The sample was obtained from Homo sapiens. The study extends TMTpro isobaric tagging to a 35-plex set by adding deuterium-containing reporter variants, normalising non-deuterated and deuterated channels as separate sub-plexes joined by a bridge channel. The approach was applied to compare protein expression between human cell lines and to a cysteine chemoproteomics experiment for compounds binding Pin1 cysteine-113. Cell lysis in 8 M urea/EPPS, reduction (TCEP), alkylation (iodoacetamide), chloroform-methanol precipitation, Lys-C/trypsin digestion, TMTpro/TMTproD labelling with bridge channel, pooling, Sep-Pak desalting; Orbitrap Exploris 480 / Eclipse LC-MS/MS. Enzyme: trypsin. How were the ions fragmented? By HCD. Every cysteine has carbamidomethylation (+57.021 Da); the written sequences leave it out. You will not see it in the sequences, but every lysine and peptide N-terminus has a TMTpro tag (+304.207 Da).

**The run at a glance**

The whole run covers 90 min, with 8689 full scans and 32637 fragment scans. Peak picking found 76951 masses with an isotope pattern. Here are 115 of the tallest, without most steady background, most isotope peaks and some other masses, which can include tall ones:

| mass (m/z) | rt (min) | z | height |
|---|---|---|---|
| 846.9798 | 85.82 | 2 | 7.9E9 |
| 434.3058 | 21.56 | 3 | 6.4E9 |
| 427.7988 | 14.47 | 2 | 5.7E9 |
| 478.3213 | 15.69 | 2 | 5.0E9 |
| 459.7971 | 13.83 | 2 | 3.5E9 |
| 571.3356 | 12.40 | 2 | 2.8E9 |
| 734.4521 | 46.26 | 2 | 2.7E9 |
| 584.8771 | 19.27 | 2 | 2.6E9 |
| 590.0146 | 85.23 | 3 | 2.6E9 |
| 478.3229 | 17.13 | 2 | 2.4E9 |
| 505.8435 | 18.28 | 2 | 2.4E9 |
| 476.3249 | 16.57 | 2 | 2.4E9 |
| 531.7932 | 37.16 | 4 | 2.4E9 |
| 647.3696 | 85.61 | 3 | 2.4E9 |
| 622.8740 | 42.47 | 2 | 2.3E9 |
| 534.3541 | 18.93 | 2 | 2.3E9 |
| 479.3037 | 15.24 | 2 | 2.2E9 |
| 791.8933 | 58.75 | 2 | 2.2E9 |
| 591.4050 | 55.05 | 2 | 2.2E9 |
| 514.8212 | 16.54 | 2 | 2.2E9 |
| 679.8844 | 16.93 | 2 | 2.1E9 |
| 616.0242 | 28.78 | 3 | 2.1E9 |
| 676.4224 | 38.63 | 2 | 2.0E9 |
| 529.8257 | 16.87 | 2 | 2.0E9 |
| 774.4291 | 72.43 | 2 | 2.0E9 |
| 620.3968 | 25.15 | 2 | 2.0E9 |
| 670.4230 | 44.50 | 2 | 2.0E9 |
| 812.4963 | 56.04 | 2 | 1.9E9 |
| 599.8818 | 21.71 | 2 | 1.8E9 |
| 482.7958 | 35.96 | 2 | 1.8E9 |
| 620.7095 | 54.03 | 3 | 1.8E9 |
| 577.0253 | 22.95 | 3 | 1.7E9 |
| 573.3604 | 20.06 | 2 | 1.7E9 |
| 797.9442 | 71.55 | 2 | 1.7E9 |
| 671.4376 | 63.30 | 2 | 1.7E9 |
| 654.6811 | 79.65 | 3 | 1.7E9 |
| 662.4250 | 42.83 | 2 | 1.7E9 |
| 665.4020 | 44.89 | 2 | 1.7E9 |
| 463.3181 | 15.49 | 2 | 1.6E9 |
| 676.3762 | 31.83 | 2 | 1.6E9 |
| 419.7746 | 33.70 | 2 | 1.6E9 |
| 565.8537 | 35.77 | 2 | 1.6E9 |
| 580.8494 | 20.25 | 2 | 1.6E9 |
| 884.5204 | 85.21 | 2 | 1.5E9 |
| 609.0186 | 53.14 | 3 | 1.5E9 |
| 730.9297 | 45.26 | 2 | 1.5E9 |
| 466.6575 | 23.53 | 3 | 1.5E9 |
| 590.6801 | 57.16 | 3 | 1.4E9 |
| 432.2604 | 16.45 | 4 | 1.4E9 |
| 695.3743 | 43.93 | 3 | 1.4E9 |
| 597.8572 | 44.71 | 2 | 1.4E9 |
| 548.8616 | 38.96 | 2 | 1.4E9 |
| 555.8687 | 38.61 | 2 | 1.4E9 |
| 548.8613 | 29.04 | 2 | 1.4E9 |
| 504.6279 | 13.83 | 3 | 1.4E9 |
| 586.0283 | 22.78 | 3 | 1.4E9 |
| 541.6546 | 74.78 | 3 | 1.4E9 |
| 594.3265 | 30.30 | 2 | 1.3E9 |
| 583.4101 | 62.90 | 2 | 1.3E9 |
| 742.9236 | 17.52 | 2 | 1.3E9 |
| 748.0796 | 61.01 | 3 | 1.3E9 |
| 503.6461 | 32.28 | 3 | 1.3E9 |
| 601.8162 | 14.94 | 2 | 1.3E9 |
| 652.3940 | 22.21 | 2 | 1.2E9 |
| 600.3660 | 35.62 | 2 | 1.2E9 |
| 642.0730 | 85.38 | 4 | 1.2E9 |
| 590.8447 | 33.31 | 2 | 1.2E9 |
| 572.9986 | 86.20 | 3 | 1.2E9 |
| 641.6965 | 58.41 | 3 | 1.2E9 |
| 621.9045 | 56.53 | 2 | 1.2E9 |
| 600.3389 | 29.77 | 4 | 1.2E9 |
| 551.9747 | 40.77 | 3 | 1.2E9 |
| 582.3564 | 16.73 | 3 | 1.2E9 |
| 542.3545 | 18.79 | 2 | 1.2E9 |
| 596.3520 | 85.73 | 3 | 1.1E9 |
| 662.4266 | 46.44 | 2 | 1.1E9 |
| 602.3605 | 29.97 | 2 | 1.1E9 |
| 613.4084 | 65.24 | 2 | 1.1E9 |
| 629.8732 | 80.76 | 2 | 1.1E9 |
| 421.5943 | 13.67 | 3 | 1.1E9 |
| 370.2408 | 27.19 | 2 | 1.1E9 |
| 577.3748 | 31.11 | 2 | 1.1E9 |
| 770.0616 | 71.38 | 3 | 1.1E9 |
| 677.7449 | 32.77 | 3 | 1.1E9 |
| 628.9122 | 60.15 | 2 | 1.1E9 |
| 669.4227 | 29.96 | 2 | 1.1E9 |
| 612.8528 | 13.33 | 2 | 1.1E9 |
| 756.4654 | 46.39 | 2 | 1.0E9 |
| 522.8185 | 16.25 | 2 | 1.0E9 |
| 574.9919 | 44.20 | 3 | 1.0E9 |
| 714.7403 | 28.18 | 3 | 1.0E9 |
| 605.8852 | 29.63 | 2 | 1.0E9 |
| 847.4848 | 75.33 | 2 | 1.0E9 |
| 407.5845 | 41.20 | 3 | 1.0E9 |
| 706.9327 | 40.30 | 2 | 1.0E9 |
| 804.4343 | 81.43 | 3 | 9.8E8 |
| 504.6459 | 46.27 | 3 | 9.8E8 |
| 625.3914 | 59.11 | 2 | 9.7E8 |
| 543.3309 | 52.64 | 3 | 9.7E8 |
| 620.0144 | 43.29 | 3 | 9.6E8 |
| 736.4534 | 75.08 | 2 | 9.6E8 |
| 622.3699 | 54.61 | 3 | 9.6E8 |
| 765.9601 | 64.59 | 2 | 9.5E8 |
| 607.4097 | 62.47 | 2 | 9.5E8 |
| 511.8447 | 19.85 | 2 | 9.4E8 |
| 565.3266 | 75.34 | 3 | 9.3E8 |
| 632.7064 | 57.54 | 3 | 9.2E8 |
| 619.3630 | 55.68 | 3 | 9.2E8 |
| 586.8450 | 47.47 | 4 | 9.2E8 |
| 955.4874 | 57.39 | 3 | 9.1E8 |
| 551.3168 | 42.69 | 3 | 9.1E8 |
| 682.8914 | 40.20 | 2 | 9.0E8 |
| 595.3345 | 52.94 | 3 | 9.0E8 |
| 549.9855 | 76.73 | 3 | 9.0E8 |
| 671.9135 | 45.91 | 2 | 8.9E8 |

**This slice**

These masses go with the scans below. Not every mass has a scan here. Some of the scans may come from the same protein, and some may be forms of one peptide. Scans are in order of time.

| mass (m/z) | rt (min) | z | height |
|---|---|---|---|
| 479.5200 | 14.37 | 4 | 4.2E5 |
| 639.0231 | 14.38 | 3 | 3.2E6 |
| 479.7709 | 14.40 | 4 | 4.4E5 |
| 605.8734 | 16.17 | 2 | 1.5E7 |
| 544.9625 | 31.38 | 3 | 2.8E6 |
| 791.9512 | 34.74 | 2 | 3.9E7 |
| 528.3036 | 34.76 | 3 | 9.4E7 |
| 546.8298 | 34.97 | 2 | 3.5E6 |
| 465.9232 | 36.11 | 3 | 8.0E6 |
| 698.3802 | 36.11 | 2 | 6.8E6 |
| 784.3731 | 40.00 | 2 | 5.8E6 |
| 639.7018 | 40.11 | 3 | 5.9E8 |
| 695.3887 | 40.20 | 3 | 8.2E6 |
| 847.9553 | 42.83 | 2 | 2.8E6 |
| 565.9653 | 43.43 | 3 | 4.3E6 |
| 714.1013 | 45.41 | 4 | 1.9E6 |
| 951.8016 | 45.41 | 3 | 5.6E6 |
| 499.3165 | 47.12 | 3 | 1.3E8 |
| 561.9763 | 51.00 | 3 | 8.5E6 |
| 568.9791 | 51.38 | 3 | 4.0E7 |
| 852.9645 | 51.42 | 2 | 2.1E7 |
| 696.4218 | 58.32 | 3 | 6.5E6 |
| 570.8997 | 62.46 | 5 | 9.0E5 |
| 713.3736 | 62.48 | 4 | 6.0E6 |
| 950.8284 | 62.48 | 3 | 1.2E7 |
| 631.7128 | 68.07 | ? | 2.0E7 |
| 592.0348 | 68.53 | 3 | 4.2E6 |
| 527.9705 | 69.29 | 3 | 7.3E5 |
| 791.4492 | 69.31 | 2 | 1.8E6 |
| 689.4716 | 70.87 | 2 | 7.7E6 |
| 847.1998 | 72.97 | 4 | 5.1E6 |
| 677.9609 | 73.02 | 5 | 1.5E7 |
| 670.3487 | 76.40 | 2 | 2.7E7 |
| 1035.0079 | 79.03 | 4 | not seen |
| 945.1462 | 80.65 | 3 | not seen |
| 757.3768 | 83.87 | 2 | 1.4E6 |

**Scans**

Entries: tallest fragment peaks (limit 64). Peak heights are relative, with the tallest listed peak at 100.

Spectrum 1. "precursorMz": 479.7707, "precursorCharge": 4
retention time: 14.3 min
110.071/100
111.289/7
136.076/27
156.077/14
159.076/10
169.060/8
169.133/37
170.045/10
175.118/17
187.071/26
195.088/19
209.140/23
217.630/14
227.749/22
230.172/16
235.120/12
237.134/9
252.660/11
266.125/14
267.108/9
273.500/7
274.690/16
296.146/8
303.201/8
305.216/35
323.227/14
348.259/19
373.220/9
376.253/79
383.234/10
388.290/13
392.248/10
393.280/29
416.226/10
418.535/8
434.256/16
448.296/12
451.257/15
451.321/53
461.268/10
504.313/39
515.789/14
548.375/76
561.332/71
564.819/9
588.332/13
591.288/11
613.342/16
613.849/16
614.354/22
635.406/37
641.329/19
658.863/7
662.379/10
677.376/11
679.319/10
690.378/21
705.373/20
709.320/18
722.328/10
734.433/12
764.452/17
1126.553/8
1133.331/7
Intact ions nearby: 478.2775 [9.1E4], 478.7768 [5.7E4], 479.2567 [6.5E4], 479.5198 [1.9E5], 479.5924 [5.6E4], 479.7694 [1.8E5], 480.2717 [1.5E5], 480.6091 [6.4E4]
Assigned peaks:
451.321  y1 +K
548.375  y2 +P
274.690  y2++
635.406  y3 +S
764.452  y4 +E
451.257  y5++ +H
564.819  y8++ +VAG
613.342  y9++ +P
376.253  b1 +A
504.313  b2 +Q
561.332  b3 +G
690.378  b4 +E
348.259  a1
662.379  a4
159.076  internal GE-CO
169.060  internal GE-H2O
187.071  internal GE
195.088  internal GH
266.125  internal AGH
267.108  internal HE
591.288  internal PVAGHE
110.071  immonium H
305.216  whole tag
613.849  y9++ iso1
614.354  y9++ iso2
Peptide matches:
* AQGEPVAGHESPK with an M+1 precursor, 99%
From: Protein transport protein Sec31A (SEC31A, O94979)

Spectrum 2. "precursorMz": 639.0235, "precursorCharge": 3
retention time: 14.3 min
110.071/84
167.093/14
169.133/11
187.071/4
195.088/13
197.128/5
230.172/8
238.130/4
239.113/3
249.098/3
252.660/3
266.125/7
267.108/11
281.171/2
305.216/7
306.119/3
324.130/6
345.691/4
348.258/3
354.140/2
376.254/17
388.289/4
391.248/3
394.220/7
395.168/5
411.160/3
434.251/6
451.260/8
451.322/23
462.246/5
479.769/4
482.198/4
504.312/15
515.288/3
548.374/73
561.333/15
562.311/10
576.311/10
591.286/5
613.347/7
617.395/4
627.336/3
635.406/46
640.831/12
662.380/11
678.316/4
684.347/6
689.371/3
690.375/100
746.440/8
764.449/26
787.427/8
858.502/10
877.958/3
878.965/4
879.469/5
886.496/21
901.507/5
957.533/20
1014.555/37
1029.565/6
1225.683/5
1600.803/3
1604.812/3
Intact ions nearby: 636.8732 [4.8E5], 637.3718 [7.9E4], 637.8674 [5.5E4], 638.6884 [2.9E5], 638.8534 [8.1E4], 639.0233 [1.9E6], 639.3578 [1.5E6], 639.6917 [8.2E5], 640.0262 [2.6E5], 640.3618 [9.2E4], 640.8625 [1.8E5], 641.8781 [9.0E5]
Assigned peaks:
451.322  y1 +K
548.374  y2 +P
635.406  y3 +S
764.449  y4 +E
901.507  y5 +H
451.260  y5++
479.769  y6++ +G
1029.565  y7 +A
515.288  y7++
1225.683  y9 +PV
613.347  y9++
376.254  b1 +A
504.312  b2 +Q
561.333  b3 +G
690.375  b4 +E
787.427  b5 +P
886.496  b6 +V
957.533  b7 +A
1014.555  b8 +G
576.311  b9++ +H
640.831  b10++ +E
684.347  b11++ +S
617.395  y3-H2O
746.440  y4-H2O
348.258  a1
662.380  a4
858.502  a6
167.093  internal GH-CO
169.133  internal PV-CO
187.071  internal GE
195.088  internal GH
197.128  internal PV
239.113  internal HE-CO
249.098  internal HE-H2O
266.125  internal AGH
267.108  internal HE
306.119  internal GHE-H2O
324.130  internal GHE
354.140  internal HES
395.168  internal AGHE
411.160  internal GHES
462.246  internal PVAGH
591.286  internal PVAGHE
110.071  immonium H
305.216  whole tag
Peptide matches:
* AQGEPVAGHESPK, 99%
From: Protein transport protein Sec31A (SEC31A, O94979)

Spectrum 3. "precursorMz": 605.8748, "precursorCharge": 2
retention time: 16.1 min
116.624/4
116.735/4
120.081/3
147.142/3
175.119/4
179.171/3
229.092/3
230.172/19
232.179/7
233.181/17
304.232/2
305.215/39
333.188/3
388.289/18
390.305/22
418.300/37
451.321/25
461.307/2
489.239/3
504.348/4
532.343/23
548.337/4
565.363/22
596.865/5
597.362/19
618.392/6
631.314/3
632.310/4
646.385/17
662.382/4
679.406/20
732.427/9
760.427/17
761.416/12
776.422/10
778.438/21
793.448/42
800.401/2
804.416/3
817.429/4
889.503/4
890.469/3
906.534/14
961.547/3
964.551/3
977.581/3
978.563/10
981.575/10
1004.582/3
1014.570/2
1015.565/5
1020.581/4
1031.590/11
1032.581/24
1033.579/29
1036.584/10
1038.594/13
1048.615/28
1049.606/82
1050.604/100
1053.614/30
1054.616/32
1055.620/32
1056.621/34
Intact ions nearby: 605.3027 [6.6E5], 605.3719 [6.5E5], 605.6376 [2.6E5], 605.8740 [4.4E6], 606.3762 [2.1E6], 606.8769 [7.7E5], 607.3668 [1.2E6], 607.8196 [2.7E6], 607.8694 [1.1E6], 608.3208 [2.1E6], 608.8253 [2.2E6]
Assigned peaks: none
Peptide matches: no confident match

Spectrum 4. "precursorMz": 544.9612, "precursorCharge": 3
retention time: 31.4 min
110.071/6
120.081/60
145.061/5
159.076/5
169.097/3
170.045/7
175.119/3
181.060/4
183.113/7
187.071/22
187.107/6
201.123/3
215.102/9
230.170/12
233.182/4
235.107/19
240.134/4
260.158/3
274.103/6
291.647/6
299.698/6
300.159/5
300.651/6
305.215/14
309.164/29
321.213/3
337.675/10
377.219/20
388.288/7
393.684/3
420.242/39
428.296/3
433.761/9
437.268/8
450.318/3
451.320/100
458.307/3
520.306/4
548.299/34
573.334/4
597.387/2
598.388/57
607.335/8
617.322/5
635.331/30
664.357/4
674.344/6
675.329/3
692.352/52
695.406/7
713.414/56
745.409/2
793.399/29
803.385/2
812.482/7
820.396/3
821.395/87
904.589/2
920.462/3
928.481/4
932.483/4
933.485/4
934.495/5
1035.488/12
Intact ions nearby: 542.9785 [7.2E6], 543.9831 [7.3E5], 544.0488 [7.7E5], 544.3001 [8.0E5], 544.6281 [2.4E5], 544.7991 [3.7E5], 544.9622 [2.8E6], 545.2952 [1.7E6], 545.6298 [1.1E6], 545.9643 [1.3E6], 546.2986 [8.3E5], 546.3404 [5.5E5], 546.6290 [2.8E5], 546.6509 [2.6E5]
Assigned peaks:
451.320  y1 +K
598.388  y2 +F
299.698  y2++
713.414  y3 +D
812.482  y4 +V
420.242  b1 +D
548.299  b2 +Q
635.331  b3 +S
692.352  b4 +G
821.395  b5 +E
920.462  b6 +V
1035.488  b7 +D
695.406  y3-H2O
617.322  b3-H2O
674.344  b4-H2O
675.329  b4-NH3
803.385  b5-H2O
520.306  a2
664.357  a4
793.399  a5
145.061  internal SG
159.076  internal GE-CO
187.071  internal GE
187.107  internal VD-CO
215.102  internal VD
274.103  internal SGE
120.081  immonium F
305.215  whole tag
Peptide matches:
* DQSGEVDFK, 99%
From: Phosphorylase b kinase regulatory subunit alpha, skeletal muscle isoform (PHKA1, P46020)

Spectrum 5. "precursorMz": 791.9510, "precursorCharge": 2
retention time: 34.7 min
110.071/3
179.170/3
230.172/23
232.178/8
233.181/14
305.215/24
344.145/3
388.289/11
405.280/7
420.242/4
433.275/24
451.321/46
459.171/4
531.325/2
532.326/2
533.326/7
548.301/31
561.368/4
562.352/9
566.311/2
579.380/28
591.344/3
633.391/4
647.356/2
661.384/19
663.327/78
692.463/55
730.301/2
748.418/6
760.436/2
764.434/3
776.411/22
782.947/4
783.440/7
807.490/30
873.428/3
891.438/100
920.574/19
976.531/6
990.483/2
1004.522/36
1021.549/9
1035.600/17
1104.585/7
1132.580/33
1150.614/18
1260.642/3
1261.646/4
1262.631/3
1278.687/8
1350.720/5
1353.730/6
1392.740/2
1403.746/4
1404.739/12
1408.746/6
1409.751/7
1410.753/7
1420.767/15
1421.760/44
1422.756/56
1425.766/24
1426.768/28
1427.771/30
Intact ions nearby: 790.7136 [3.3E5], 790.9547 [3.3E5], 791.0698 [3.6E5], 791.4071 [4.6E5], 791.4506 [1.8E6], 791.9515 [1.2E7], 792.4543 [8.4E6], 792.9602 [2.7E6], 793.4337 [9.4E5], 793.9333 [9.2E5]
Assigned peaks:
451.321  y1 +K
579.380  y2 +Q
692.463  y3 +L
807.490  y4 +D
920.574  y5 +I
1035.600  y6 +D
433.275  b1 +Q
548.301  b2 +D
663.327  b3 +D
776.411  b4 +I
891.438  b5 +D
1004.522  b6 +L
1132.580  b7 +Q
561.368  y2-H2O
562.352  y2-NH3
873.428  b5-H2O
405.280  a1
748.418  a4
976.531  a6
1104.585  a7
782.947  p-H2O++
783.440  p-NH3++
344.145  internal DDI
459.171  internal DDID
305.215  whole tag
Peptide matches:
* QDDIDLQK, 99%
From: Telomeric repeat-binding factor 2-interacting protein 1 (TERF2IP, Q9NYB0)

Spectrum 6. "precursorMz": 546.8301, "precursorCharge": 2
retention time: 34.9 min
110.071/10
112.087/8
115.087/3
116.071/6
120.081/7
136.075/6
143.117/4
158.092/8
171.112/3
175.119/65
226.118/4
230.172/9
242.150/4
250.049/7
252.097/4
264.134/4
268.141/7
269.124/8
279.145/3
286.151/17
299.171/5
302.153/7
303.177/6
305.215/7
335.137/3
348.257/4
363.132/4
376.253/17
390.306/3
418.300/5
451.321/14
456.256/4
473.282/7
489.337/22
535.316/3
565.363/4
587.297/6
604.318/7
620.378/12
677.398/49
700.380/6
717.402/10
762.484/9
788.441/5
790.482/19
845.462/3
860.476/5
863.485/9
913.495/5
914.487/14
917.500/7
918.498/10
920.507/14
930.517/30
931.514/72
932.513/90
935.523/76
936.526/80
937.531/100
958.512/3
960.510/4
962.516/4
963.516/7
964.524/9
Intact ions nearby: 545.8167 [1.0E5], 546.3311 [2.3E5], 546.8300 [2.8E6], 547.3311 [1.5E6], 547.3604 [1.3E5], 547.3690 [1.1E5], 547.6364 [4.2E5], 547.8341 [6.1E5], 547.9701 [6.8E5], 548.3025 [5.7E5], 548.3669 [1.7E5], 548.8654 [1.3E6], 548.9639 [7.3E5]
Assigned peaks:
175.119  y1 +R
303.177  y2 +Q
473.282  y4 +GL
604.318  y5 +M
717.402  y6 +L
376.253  b1 +A
489.337  b2 +L
620.378  b3 +M
677.398  b4 +G
790.482  b5 +L
158.092  y1-NH3
286.151  y2-NH3
456.256  y4-NH3
587.297  y5-NH3
700.380  y6-NH3
348.257  a1
762.484  a5
299.171  internal GLQ
302.153  internal LMG
112.087  immonium R-NH3
305.215  whole tag
Peptide matches:
* ALMGLQR, 99%
From: Tetratricopeptide repeat protein 31 (TTC31, Q49AM3)

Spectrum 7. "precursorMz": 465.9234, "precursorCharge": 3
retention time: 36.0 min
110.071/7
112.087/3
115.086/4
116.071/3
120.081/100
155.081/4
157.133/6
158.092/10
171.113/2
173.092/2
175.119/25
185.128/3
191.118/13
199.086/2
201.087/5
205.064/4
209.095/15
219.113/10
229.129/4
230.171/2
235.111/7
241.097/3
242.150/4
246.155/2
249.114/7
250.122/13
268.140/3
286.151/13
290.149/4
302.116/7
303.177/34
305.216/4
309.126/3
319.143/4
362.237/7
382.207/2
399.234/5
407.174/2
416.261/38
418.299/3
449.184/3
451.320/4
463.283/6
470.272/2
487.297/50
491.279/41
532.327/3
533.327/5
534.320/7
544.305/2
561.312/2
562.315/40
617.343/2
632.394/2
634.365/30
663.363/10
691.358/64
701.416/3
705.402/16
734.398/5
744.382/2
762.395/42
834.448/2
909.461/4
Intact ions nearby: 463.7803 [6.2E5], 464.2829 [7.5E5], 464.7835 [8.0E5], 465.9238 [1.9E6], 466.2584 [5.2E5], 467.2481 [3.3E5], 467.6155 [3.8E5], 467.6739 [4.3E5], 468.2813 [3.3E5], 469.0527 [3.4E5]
Assigned peaks:
175.119  y1 +R
246.155  y2 +A
303.177  y3 +G
416.261  y4 +I
487.297  y5 +A
634.365  y6 +F
705.402  y7 +A
834.448  y8 +E
362.237  b1 +G
491.279  b2 +E
562.315  b3 +A
691.358  b4 +E
762.395  b5 +A
909.461  b6 +F
158.092  y1-NH3
229.129  y2-NH3
286.151  y3-NH3
399.234  y4-NH3
470.272  y5-NH3
617.343  y6-NH3
544.305  b3-H2O
744.382  b5-H2O
463.283  a2
534.320  a3
663.363  a4
734.398  a5
157.133  internal AI-CO
171.113  internal IG
173.092  internal EA-CO
185.128  internal AI
191.118  internal AF-CO
201.087  internal EA
219.113  internal AF
242.150  internal AIG
290.149  internal AFA
112.087  immonium R-NH3
120.081  immonium F
305.216  whole tag
Peptide matches:
* GEAEAFAIGAR, 99%
From: Flotillin-1 (FLOT1, O75955)

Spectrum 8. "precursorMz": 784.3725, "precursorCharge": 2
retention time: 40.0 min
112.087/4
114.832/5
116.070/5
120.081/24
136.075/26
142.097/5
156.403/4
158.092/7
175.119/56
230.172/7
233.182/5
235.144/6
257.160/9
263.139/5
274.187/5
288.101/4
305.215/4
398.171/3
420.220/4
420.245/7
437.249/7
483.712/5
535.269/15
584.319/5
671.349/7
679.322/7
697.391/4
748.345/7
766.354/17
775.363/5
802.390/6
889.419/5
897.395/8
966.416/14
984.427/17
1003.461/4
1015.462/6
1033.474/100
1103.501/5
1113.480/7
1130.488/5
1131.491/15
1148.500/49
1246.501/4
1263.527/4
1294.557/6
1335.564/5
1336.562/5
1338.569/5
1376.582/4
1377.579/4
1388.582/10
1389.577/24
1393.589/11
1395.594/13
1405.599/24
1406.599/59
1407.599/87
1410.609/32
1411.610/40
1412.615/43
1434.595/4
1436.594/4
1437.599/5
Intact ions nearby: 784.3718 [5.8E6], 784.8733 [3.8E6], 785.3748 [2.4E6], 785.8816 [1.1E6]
Assigned peaks:
175.119  y1 +R
274.187  y2 +V
437.249  y3 +Y
584.319  y4 +F
671.349  y5 +S
802.390  y6 +M
889.419  y7 +S
1033.474  y9 +GS
1148.500  y10 +D
420.245  b1 +D
535.269  b2 +D
679.322  b4 +GS
766.354  b5 +S
897.395  b6 +M
984.427  b7 +S
1131.491  b8 +F
1294.557  b9 +Y
158.092  y1-NH3
257.160  y2-NH3
420.220  y3-NH3
1015.462  y9-H2O
1130.488  y10-H2O
748.345  b5-H2O
966.416  b7-H2O
1113.480  b8-H2O
1103.501  a8
775.363  p-H2O++
235.144  internal YV-CO
263.139  internal YV
398.171  internal SFY
112.087  immonium R-NH3
120.081  immonium F
136.075  immonium Y
305.215  whole tag
Peptide matches:
* DDGSSMSFYVR, 99%
From: Telomeric repeat-binding factor 2-interacting protein 1 (TERF2IP, Q9NYB0)

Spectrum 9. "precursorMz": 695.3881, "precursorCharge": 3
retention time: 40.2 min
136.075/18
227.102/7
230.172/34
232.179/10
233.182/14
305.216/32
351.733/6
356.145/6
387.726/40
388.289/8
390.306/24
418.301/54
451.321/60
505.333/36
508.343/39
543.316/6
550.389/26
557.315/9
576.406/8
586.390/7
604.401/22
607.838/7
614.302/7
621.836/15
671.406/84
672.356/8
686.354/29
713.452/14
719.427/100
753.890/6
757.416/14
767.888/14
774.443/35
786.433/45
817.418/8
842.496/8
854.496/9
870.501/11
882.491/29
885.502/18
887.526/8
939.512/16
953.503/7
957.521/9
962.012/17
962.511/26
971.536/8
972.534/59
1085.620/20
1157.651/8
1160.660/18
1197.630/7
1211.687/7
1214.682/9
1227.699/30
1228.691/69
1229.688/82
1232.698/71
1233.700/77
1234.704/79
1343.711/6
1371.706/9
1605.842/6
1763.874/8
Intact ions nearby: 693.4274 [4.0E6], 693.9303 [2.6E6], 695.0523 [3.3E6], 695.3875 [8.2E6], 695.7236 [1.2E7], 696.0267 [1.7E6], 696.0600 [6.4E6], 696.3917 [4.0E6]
Assigned peaks:
451.321  y1 +K
550.389  y2 +V
713.452  y3 +Y
842.496  y4 +E
971.536  y5 +E
1197.630  y7 +PE
774.443  b4
387.726  b4++
887.526  b5 +L
557.315  b7++ +PE
621.836  b8++ +E
1371.706  b9 +E
686.354  b9++
767.888  b10++ +Y
817.418  b11++ +V
1605.842  y11-H2O
757.416  b4-NH3
870.501  b5-NH3
1343.711  a9
356.145  internal PEE
136.075  immonium Y
305.216  whole tag
Peptide matches:
* RTPDLPEEEYVK, 99%
From: Telomeric repeat-binding factor 2-interacting protein 1 (TERF2IP, Q9NYB0)

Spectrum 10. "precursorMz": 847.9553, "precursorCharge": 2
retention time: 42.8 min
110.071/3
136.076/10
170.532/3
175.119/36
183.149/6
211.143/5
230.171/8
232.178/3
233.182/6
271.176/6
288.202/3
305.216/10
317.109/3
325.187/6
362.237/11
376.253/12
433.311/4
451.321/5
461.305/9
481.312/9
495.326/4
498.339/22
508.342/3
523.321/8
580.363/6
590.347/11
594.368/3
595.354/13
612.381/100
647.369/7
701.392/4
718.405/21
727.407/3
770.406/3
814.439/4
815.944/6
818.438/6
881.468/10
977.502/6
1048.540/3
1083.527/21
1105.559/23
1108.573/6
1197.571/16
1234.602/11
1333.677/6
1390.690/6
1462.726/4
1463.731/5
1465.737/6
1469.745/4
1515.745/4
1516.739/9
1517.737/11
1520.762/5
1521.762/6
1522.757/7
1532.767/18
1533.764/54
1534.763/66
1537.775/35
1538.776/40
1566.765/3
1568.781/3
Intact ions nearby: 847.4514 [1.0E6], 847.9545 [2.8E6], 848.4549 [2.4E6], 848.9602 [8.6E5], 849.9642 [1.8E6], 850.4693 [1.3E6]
Assigned peaks:
175.119  y1 +R
288.202  y2 +I
498.339  y4 +PI
612.381  y5 +N
727.407  y6 +D
814.439  y7 +S
977.502  y8 +Y
1048.540  y9 +A
1105.559  y10 +G
1234.602  y11 +E
1333.677  y12 +V
362.237  b1 +G
461.305  b2 +V
590.347  b3 +E
647.369  b4 +G
718.405  b5 +A
881.468  b6 +Y
1083.527  b8 +SD
1197.571  b9 +N
271.176  y2-NH3
481.312  y4-NH3
595.354  y5-NH3
1390.690  b11-NH3
433.311  a2
183.149  internal PI-CO
211.143  internal PI
317.109  internal SDN
325.187  internal NPI
136.076  immonium Y
305.216  whole tag
Peptide matches:
* GVEGAYSDNPIIR, 99%
From: N-acetylglucosamine-1-phosphotransferase subunits alpha/beta (GNPTAB, Q3T906)

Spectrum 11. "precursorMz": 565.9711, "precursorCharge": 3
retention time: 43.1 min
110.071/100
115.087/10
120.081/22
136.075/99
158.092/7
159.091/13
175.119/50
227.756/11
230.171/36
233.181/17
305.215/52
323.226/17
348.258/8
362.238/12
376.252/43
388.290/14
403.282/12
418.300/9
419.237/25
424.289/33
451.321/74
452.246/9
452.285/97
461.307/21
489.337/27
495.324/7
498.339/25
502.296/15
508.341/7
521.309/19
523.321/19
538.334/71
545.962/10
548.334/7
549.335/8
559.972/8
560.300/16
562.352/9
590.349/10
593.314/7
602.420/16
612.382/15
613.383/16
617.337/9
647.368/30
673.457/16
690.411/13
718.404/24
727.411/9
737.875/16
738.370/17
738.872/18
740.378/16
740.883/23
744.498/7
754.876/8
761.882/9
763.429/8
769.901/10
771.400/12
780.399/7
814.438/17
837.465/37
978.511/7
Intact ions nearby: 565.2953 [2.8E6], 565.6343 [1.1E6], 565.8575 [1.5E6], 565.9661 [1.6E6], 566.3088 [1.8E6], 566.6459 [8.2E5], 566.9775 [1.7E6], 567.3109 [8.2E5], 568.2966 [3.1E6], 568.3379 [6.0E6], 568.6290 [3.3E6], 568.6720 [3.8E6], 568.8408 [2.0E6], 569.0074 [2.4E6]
Assigned peaks:
175.119  y1 +R
498.339  y4 +PII
612.382  y5 +N
727.411  y6 +D
814.438  y7 +S
362.238  b1 +G
461.307  b2 +V
590.349  b3 +E
647.368  b4 +G
718.404  b5 +A
158.092  y1-NH3
562.352  a3
690.411  a5
559.972  p-NH3+++
136.075  immonium Y
305.215  whole tag
613.383  y5 iso1
Peptide matches:
* GVEGAYSDNPIIR with an M+1 precursor, 90%
From: N-acetylglucosamine-1-phosphotransferase subunits alpha/beta (GNPTAB, Q3T906)

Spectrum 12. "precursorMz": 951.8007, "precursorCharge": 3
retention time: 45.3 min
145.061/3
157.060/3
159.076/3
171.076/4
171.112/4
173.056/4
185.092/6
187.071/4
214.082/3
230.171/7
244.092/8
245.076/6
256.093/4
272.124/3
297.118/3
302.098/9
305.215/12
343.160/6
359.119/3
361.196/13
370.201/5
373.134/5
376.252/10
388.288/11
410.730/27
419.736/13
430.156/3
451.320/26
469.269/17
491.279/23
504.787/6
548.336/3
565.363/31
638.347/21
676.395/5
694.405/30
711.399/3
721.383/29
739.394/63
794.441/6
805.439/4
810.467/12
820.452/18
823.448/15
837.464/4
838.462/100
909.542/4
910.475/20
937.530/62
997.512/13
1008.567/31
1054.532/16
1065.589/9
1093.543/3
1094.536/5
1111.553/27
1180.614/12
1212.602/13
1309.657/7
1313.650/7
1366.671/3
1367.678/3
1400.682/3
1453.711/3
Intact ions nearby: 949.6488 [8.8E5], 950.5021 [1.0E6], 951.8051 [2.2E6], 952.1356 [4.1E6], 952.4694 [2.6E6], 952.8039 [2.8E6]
Assigned peaks:
451.320  y1 +K
565.363  y2 +N
694.405  y3 +E
823.448  y4 +E
910.475  y5 +S
997.512  y6 +S
1054.532  y7 +G
1111.553  y8 +G
1212.602  y9 +T
1313.650  y10 +T
1400.682  y11 +S
376.252  b1 +A
491.279  b2 +D
638.347  b3 +F
739.394  b4 +T
838.462  b5 +V
937.530  b6 +V
1008.567  b7 +A
1065.589  b8 +G
1180.614  b9 +D
1309.657  b10 +E
1366.671  b11 +G
1453.711  b12 +S
548.336  y2-NH3
676.395  y3-H2O
805.439  y4-H2O
1093.543  y8-H2O
1094.536  y8-NH3
721.383  b4-H2O
820.452  b5-H2O
711.399  a4
810.467  a5
909.542  a6
145.061  internal GS
159.076  internal TG
171.112  internal VA
173.056  internal GD
187.071  internal EG
244.092  internal EN
245.076  internal DE
302.098  internal GDE
343.160  internal VAGD
359.119  internal GDEG
373.134  internal EEN
305.215  whole tag
1367.678  b11 iso1
Peptide matches:
* ADFTVVAGDEGSSTTGGSSEENK, 99%
From: DNA ligase 3 (LIG3, P49916)

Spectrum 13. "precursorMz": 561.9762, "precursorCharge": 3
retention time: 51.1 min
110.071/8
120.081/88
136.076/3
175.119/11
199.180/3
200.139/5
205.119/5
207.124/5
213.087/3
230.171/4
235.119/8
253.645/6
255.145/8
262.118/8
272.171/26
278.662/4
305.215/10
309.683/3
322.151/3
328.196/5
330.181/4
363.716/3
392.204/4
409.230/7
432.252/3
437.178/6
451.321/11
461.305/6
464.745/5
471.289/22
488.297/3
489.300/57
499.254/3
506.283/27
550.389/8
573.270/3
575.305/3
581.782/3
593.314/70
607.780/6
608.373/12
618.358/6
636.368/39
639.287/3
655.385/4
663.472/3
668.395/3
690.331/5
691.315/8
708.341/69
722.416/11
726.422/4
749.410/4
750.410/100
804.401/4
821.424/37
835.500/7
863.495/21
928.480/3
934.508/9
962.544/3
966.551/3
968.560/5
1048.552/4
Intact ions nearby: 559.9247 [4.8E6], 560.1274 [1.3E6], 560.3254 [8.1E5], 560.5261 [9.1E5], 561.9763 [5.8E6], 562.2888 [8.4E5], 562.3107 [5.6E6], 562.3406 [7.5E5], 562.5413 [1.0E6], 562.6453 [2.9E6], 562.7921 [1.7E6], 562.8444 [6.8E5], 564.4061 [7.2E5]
Assigned peaks:
175.119  y1 +R
272.171  y2 +P
409.230  y3 +H
205.119  y3++
506.283  y4 +P
253.645  y4++
593.314  y5 +S
708.341  y6 +D
821.424  y7 +L
934.508  y8 +L
1048.552  y9 +N
489.300  b2 +PS
636.368  b3 +F
750.410  b4 +N
863.495  b5 +L
255.145  y2-NH3
392.204  y3-NH3
575.305  y5-H2O
690.331  y6-H2O
691.315  y6-NH3
804.401  y7-NH3
471.289  b2-H2O
618.358  b3-H2O
461.305  a2
608.373  a3
722.416  a4
835.500  a5
207.124  internal PH-CO
235.119  internal PH
262.118  internal FN
322.151  internal SPH
437.178  internal DSPH
110.071  immonium H
120.081  immonium F
305.215  whole tag
Peptide matches:
* PSFNLLDSPHPR, 99%
From: Phosphorylase b kinase regulatory subunit alpha, skeletal muscle isoform (PHKA1, P46020)

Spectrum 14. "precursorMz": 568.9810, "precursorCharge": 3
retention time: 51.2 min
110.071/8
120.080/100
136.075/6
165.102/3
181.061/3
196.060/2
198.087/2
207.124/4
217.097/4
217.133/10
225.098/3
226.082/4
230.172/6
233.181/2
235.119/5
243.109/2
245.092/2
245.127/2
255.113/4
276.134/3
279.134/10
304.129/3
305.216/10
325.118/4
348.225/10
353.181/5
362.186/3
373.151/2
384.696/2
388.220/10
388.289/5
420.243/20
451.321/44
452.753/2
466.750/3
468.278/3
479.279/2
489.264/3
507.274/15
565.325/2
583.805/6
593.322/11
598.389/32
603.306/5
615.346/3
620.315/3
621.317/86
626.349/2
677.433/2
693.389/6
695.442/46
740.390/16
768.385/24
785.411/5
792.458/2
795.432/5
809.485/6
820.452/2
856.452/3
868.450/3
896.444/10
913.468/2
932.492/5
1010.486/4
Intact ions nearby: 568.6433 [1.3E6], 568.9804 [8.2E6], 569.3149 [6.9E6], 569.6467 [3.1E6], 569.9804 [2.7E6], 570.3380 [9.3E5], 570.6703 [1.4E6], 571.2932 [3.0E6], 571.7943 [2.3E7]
Assigned peaks:
451.321  y1 +K
598.389  y2 +F
695.442  y3 +P
348.225  y3++
809.485  y4 +N
420.243  b1 +D
507.274  b2 +S
621.317  b3 +N
768.385  b4 +F
896.444  b5 +Q
1010.486  b6 +N
677.433  y3-H2O
792.458  y4-NH3
489.264  b2-H2O
603.306  b3-H2O
479.279  a2
593.322  a3
740.390  a4
868.450  a5
217.133  internal PF-CO
243.109  internal QN
245.127  internal PF
276.134  internal FQ
120.080  immonium F
305.216  whole tag
Peptide matches:
* DSNFQNPFK, 99%
From: Coiled-coil domain-containing protein 134 (CCDC134, Q9H6E4)

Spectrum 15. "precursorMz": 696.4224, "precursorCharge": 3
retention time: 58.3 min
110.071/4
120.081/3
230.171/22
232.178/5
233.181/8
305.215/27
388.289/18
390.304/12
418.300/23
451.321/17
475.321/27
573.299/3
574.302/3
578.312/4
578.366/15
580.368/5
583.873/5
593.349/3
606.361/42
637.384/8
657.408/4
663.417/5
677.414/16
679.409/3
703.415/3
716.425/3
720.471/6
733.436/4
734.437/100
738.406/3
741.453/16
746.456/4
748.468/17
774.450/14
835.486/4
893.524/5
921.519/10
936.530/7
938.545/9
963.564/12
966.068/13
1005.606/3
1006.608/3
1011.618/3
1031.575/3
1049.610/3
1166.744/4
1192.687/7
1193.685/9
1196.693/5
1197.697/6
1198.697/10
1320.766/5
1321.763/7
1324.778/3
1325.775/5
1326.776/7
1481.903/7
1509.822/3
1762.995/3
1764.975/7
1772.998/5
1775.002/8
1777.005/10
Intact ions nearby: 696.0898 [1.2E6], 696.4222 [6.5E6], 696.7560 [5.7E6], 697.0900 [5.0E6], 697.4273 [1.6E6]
Assigned peaks:
451.321  y1 +K
580.368  y2 +E
637.384  y3 +G
734.437  y4 +P
1166.744  y5 +K
583.873  y5++
657.408  y6++ +F
1481.903  y8 +PA
741.453  y8++
835.486  y10++ +GM
418.300  b1 +L
475.321  b2 +G
606.361  b3 +M
703.415  b4 +P
774.450  b5 +A
921.519  b6 +F
677.414  b7++ +K
716.425  y4-H2O
390.304  a1
578.366  a3
746.456  a5
893.524  a6
748.468  internal PAFK
120.081  immonium F
305.215  whole tag
Peptide matches:
* LGMPAFKPGEK, 99%
From: Anamorsin (CIAPIN1, Q6FI81)

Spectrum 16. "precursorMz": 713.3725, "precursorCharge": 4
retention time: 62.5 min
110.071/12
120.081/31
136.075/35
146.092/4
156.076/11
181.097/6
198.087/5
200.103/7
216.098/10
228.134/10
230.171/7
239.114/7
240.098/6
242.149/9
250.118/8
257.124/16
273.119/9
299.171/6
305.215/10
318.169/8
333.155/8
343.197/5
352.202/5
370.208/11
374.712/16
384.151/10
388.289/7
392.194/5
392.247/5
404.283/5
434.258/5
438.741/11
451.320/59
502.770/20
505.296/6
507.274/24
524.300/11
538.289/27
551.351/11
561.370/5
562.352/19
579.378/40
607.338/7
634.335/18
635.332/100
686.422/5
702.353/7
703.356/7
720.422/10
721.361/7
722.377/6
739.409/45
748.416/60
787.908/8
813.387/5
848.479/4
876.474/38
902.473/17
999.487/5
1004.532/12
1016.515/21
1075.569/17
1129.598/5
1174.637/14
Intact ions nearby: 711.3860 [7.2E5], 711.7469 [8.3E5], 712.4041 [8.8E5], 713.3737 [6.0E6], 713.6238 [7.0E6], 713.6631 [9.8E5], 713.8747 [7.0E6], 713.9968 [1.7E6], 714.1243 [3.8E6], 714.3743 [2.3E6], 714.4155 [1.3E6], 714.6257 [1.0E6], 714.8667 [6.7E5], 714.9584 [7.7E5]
Assigned peaks:
451.320  y1 +K
579.378  y2 +Q
739.409  y3 +C
370.208  y3++
902.473  y4 +Y
1016.515  y5 +N
1129.598  y6 +I
392.247  b1 +S
507.274  b2 +D
635.332  b3 +Q
748.416  b4 +L
876.474  b5 +Q
1004.532  b6 +Q
1075.569  b7 +A
1174.637  b8 +V
561.370  y2-H2O
562.352  y2-NH3
722.377  y3-NH3
999.487  y5-NH3
607.338  a3
720.422  a4
848.479  a5
198.087  internal QS-H2O
200.103  internal QA
216.098  internal QS
228.134  internal VQ
242.149  internal QL
257.124  internal QQ
273.119  internal SQG
299.171  internal QAV
333.155  internal QGF
120.081  immonium F
136.075  immonium Y
305.215  whole tag
Peptide matches:
* SDQLQQAVQSQGFINYCQK, 99%
From: Protein transport protein Sec31A (SEC31A, O94979)

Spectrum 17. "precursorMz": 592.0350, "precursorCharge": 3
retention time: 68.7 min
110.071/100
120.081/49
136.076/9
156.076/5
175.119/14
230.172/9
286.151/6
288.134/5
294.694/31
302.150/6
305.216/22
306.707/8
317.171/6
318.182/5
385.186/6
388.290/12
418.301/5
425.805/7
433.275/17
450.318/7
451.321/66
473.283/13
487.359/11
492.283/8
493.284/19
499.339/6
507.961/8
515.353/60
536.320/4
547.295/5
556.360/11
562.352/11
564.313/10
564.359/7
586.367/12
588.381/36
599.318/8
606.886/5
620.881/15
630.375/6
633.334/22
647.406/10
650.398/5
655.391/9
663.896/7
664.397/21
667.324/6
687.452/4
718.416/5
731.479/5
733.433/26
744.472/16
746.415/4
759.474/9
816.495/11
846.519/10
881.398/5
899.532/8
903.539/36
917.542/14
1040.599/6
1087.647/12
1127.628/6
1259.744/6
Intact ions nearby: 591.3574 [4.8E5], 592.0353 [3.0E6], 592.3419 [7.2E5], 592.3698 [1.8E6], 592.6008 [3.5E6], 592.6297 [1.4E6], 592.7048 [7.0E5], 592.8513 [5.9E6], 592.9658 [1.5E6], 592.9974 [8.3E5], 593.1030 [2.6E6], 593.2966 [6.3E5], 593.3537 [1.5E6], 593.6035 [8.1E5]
Assigned peaks:
451.321  y1 +K
588.381  y2 +H
294.694  y2++
687.452  y3 +V
744.472  y4 +G
1259.744  y9
630.375  y9++
515.353  b2 +PL
759.474  b4 +PF
816.495  b5 +G
917.542  b6 +T
1087.647  b8 +LG
899.532  b6-H2O
487.359  a2
731.479  a4
302.150  internal PFG
110.071  immonium H
120.081  immonium F
305.216  whole tag
Peptide matches:
* PLPFGTLGVHK, 99%
From: DNA ligase 3 (LIG3, P49916)

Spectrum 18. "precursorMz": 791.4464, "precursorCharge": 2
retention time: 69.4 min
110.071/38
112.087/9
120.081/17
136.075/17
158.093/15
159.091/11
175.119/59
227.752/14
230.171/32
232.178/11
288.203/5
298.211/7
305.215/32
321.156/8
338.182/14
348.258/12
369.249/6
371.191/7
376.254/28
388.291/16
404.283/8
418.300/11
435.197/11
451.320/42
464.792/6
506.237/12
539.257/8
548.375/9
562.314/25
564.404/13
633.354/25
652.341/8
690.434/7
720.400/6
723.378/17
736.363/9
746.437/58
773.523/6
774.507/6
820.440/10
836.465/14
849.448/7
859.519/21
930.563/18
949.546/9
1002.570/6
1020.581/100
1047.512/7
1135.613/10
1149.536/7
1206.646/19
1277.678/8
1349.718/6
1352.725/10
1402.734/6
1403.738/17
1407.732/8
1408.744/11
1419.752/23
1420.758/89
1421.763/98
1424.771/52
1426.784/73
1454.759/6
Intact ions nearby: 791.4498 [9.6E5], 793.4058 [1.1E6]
Assigned peaks:
175.119  y1 +R
338.182  y2 +Y
539.257  y4 +SN
652.341  y5 +I
723.378  y6 +A
836.465  y7 +I
949.546  y8 +L
1020.581  y9 +A
1135.613  y10 +D
1206.646  y11 +A
376.254  b1 +A
562.314  b3 +AD
633.354  b4 +A
746.437  b5 +L
859.519  b6 +I
930.563  b7 +A
158.093  y1-NH3
321.156  y2-NH3
435.197  y3-NH3
1002.570  y9-H2O
348.258  a1
298.211  internal ALI
369.249  internal ALIA
371.191  internal ADAL
112.087  immonium R-NH3
136.075  immonium Y
305.215  whole tag
Peptide matches:
* AADALIAISNYR, 99%
From: Phosphatidylinositol-3,5-bisphosphate 3-phosphatase MTMR4 (MTMR4, Q9NYA4)

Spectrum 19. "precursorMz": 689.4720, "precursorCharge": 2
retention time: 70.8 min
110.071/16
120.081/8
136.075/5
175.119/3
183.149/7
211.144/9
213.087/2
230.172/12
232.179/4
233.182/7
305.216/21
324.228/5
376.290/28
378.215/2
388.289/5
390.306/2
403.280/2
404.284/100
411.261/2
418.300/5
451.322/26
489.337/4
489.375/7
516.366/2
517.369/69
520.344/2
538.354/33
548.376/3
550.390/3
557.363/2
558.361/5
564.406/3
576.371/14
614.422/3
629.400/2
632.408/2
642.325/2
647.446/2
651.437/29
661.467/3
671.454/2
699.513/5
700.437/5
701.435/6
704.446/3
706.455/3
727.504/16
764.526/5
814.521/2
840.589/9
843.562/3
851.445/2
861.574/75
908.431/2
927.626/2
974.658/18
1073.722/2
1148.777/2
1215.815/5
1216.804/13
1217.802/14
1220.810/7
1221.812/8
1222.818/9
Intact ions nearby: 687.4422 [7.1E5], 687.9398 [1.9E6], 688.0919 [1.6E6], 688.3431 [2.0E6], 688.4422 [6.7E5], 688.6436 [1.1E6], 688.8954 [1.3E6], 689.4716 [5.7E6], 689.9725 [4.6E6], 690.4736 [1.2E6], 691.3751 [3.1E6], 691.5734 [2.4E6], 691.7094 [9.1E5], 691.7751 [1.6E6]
Assigned peaks:
451.322  y1 +K
538.354  y2 +S
651.437  y3 +I
764.526  y4 +I
861.574  y5 +P
974.658  y6 +I
404.284  b1 +V
517.369  b2 +I
614.422  b3 +P
727.504  b4 +I
840.589  b5 +I
927.626  b6 +S
520.344  y2-H2O
843.562  y5-H2O
376.290  a1
489.375  a2
699.513  a4
183.149  internal IP-CO
211.144  internal IP
324.228  internal IPI
411.261  internal PIIS
305.216  whole tag
Peptide matches:
* VIPIISK, 50%
* VIPLISK, 50%
From: Kalirin (KALRN, O60229) (or a close relative)

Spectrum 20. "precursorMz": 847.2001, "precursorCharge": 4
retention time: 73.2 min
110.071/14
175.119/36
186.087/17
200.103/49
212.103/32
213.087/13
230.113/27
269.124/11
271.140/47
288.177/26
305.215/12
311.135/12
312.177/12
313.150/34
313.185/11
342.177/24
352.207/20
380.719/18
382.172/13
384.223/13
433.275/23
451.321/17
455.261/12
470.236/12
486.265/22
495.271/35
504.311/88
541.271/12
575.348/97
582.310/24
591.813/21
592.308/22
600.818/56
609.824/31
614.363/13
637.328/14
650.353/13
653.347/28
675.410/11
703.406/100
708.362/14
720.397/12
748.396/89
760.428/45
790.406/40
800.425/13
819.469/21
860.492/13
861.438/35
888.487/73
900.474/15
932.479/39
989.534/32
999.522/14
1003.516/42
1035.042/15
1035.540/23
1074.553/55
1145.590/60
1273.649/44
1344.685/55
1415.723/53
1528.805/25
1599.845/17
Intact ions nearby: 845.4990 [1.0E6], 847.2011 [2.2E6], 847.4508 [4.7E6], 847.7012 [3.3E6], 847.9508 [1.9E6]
Assigned peaks:
175.119  y1 +R
312.177  y2 +H
582.310  y5 +AQA
653.347  y6 +A
790.406  y7 +H
861.438  y8 +A
932.479  y9 +A
1003.516  y10 +A
1074.553  y11 +A
1145.590  y12 +A
1273.649  y13 +Q
637.328  y13++
1344.685  y14 +A
1415.723  y15 +A
708.362  y15++
1528.805  y16 +L
1599.845  y17 +A
800.425  y17++
999.522  y21++
1035.042  y22++ +A
433.275  b2 +GA
504.311  b3 +A
575.348  b4 +A
703.406  b5 +Q
760.428  b6 +G
888.487  b7 +Q
989.534  b8 +T
675.410  a5
860.492  a7
186.087  internal QG
200.103  internal AQ
212.103  internal QT-H2O
230.113  internal QT
271.140  internal AAQ
313.185  internal QAL
342.177  internal AAAQ
384.223  internal AQAL
110.071  immonium H
305.215  whole tag
1035.540  y22++ iso1
Peptide matches:
* GAAAQGQTQTVAAQAQALAAQAAAAAHAAQAHR, 99%
From: Phosphatidylinositol 4-kinase type 2-alpha (PI4K2A, Q9BTU6)

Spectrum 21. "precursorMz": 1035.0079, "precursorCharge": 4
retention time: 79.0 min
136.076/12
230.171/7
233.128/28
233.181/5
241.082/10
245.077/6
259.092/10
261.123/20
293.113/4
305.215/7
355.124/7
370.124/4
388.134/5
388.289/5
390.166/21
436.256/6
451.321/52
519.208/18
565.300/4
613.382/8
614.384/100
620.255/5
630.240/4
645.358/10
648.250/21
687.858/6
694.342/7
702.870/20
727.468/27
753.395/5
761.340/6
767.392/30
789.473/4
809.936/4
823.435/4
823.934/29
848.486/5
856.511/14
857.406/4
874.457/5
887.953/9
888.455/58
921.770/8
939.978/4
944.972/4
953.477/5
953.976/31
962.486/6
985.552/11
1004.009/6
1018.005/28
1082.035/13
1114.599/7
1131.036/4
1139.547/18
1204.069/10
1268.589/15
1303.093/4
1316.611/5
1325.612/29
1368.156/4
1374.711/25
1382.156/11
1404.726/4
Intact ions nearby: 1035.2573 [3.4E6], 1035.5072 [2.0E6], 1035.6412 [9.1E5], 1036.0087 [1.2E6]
Assigned peaks:
451.321  y1 +K
614.384  y2 +Y
727.468  y3 +I
856.511  y4 +E
985.552  y5 +E
1114.599  y6 +E
1374.711  y8 +PY
687.858  y8++
436.256  b1 +M
565.300  b2 +E
694.342  b3 +E
857.406  b4 +Y
645.358  b5++ +K
1404.726  b6 +D
702.870  b6++
767.392  b7++ +E
823.934  b8++ +L
888.455  b9++ +E
953.976  b10++ +M
1018.005  b11++ +Q
1082.035  b12++ +Q
1139.547  b13++ +D
1204.069  b14++ +E
1268.589  b15++ +E
1325.612  b16++ +N
1382.156  b17++ +L
944.972  b10-H2O++
1131.036  b13-NH3++
1316.611  b16-H2O++
233.128  internal PY-CO
241.082  internal EE-H2O
245.077  internal DE
259.092  internal EE
261.123  internal PY
293.113  internal EY
370.124  internal EEE-H2O
388.134  internal EEE
390.166  internal PYE
519.208  internal PYEE
648.250  internal PYEEE
761.340  internal PYEEEI
136.076  immonium Y
305.215  whole tag
Peptide matches:
* MEEYKDELEMQQDEENLPYEEEIYK, 99%
From: N(6)-adenosine-methyltransferase non-catalytic subunit METTL14 (METTL14, Q9HCE5)

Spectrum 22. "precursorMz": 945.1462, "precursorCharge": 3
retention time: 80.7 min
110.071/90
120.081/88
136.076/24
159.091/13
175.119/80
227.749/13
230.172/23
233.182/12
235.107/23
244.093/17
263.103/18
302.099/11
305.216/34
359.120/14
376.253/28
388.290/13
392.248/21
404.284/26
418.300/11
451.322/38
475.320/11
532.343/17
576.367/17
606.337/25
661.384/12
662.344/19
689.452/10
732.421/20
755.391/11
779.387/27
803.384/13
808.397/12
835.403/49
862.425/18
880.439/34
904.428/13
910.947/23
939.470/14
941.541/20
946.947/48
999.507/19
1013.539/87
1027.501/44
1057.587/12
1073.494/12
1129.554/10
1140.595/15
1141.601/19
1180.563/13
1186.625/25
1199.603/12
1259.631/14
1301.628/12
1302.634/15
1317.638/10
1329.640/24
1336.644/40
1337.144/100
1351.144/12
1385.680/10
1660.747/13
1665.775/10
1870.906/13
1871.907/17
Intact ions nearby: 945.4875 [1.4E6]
Assigned peaks: none
Peptide matches: unknown

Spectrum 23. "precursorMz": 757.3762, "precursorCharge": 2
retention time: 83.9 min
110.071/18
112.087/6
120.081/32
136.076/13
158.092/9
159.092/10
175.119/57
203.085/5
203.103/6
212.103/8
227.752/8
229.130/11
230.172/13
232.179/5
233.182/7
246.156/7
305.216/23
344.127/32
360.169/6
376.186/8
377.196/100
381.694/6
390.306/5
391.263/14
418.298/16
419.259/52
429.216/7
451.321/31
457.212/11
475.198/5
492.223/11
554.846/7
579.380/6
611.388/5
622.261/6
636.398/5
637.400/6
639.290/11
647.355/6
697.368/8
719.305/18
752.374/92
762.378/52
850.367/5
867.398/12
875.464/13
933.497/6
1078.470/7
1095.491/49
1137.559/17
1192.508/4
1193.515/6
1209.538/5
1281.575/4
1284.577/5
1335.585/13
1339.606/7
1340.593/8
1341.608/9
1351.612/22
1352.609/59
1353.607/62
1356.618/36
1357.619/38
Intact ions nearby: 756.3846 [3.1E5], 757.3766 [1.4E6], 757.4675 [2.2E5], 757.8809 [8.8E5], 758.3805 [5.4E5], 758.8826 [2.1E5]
Assigned peaks:
175.119  y1 +R
246.156  y2 +A
377.196  y3 +M
492.223  y4 +D
639.290  y5 +F
752.374  y6 +I
867.398  y7 +D
1095.491  y9 +PM
419.259  b1 +N
647.355  b3 +PM
762.378  b4 +D
875.464  b5 +I
1137.559  b7 +FD
158.092  y1-NH3
229.130  y2-NH3
360.169  y3-NH3
475.198  y4-NH3
622.261  y5-NH3
850.367  y7-NH3
1078.470  y9-NH3
391.263  a1
203.085  internal MA
344.127  internal PMD
376.186  internal DIF
457.212  internal PMDI
719.305  internal PMDIFD
112.087  immonium R-NH3
120.081  immonium F
305.216  whole tag
Peptide matches:
* NPMDIFDMAR, 99%
From: Centrosome and spindle pole-associated protein 1 (CSPP1, Q1MSJ5)

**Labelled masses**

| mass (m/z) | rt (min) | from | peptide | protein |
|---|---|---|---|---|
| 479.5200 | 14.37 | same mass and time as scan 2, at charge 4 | AQGEPVAGHESPK | SEC31A |
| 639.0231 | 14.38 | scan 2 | AQGEPVAGHESPK | SEC31A |
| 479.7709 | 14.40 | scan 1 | AQGEPVAGHESPK with an M+1 precursor | SEC31A |
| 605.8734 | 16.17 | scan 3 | unlabelled | - |
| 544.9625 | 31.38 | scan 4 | DQSGEVDFK | PHKA1 |
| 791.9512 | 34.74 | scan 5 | QDDIDLQK | TERF2IP |
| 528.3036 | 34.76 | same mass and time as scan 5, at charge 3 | QDDIDLQK | TERF2IP |
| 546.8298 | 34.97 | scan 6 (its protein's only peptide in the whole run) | ALMGLQR | TTC31 (rests on one peptide) |
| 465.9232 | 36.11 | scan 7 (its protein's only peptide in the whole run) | GEAEAFAIGAR | FLOT1 (rests on one peptide) |
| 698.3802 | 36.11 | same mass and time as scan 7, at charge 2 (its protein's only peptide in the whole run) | GEAEAFAIGAR | FLOT1 (rests on one peptide) |
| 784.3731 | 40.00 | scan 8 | DDGSSMSFYVR | TERF2IP |
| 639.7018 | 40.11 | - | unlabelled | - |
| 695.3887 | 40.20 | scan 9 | RTPDLPEEEYVK | TERF2IP |
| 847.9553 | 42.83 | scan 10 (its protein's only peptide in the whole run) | GVEGAYSDNPIIR | GNPTAB (rests on one peptide) |
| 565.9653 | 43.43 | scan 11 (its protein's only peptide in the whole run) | GVEGAYSDNPIIR with an M+1 precursor | GNPTAB (rests on one peptide) |
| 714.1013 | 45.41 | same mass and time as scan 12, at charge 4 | ADFTVVAGDEGSSTTGGSSEENK | LIG3 |
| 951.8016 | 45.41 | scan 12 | ADFTVVAGDEGSSTTGGSSEENK | LIG3 |
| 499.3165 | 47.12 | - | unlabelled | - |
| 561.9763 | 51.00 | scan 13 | PSFNLLDSPHPR | PHKA1 |
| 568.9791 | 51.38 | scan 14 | DSNFQNPFK | CCDC134 |
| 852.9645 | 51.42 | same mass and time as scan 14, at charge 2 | DSNFQNPFK | CCDC134 |
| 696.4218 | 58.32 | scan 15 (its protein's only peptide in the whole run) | LGMPAFKPGEK | CIAPIN1 (rests on one peptide) |
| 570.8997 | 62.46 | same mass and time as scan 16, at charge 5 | SDQLQQAVQSQGFINYCQK | SEC31A |
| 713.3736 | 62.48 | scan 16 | SDQLQQAVQSQGFINYCQK | SEC31A |
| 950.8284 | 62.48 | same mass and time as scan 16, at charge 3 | SDQLQQAVQSQGFINYCQK | SEC31A |
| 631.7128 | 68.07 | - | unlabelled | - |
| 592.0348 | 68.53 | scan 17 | PLPFGTLGVHK | LIG3 |
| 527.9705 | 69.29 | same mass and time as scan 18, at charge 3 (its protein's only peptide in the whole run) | AADALIAISNYR | MTMR4 (rests on one peptide) |
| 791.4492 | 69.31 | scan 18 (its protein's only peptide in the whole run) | AADALIAISNYR | MTMR4 (rests on one peptide) |
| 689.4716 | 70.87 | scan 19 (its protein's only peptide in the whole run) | VIPIISK (I or L uncertain) | KALRN (or a close relative) (rests on one peptide) |
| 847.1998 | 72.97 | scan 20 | GAAAQGQTQTVAAQAQALAAQAAAAAHAAQAHR | PI4K2A |
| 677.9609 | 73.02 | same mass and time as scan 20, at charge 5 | GAAAQGQTQTVAAQAQALAAQAAAAAHAAQAHR | PI4K2A |
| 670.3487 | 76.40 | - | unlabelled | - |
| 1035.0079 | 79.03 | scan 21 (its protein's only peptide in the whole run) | MEEYKDELEMQQDEENLPYEEEIYK | METTL14 (rests on one peptide) |
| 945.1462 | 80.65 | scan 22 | unlabelled | - |
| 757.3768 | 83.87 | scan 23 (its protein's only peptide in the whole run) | NPMDIFDMAR | CSPP1 (rests on one peptide) |

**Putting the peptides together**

- Scans 1, 2 and 16: 2 peptides of Protein transport protein Sec31A (SEC31A, O94979). These scans cover residues 442-460 and 789-801 of its 1220 residues.
- Scans 4 and 13: 2 peptides of Phosphorylase b kinase regulatory subunit alpha, skeletal muscle isoform (PHKA1, P46020). These scans cover residues 728-739 and 756-764 of its 1223 residues.
- Scans 5, 8 and 9: 3 peptides of Telomeric repeat-binding factor 2-interacting protein 1 (TERF2IP, Q9NYB0). These scans cover residues 24-34, 229-240 and 365-372 of its 399 residues.
- Scans 12 and 17: 2 peptides of DNA ligase 3 (LIG3, P49916). These scans cover residues 571-581 and 836-858 of its 1009 residues.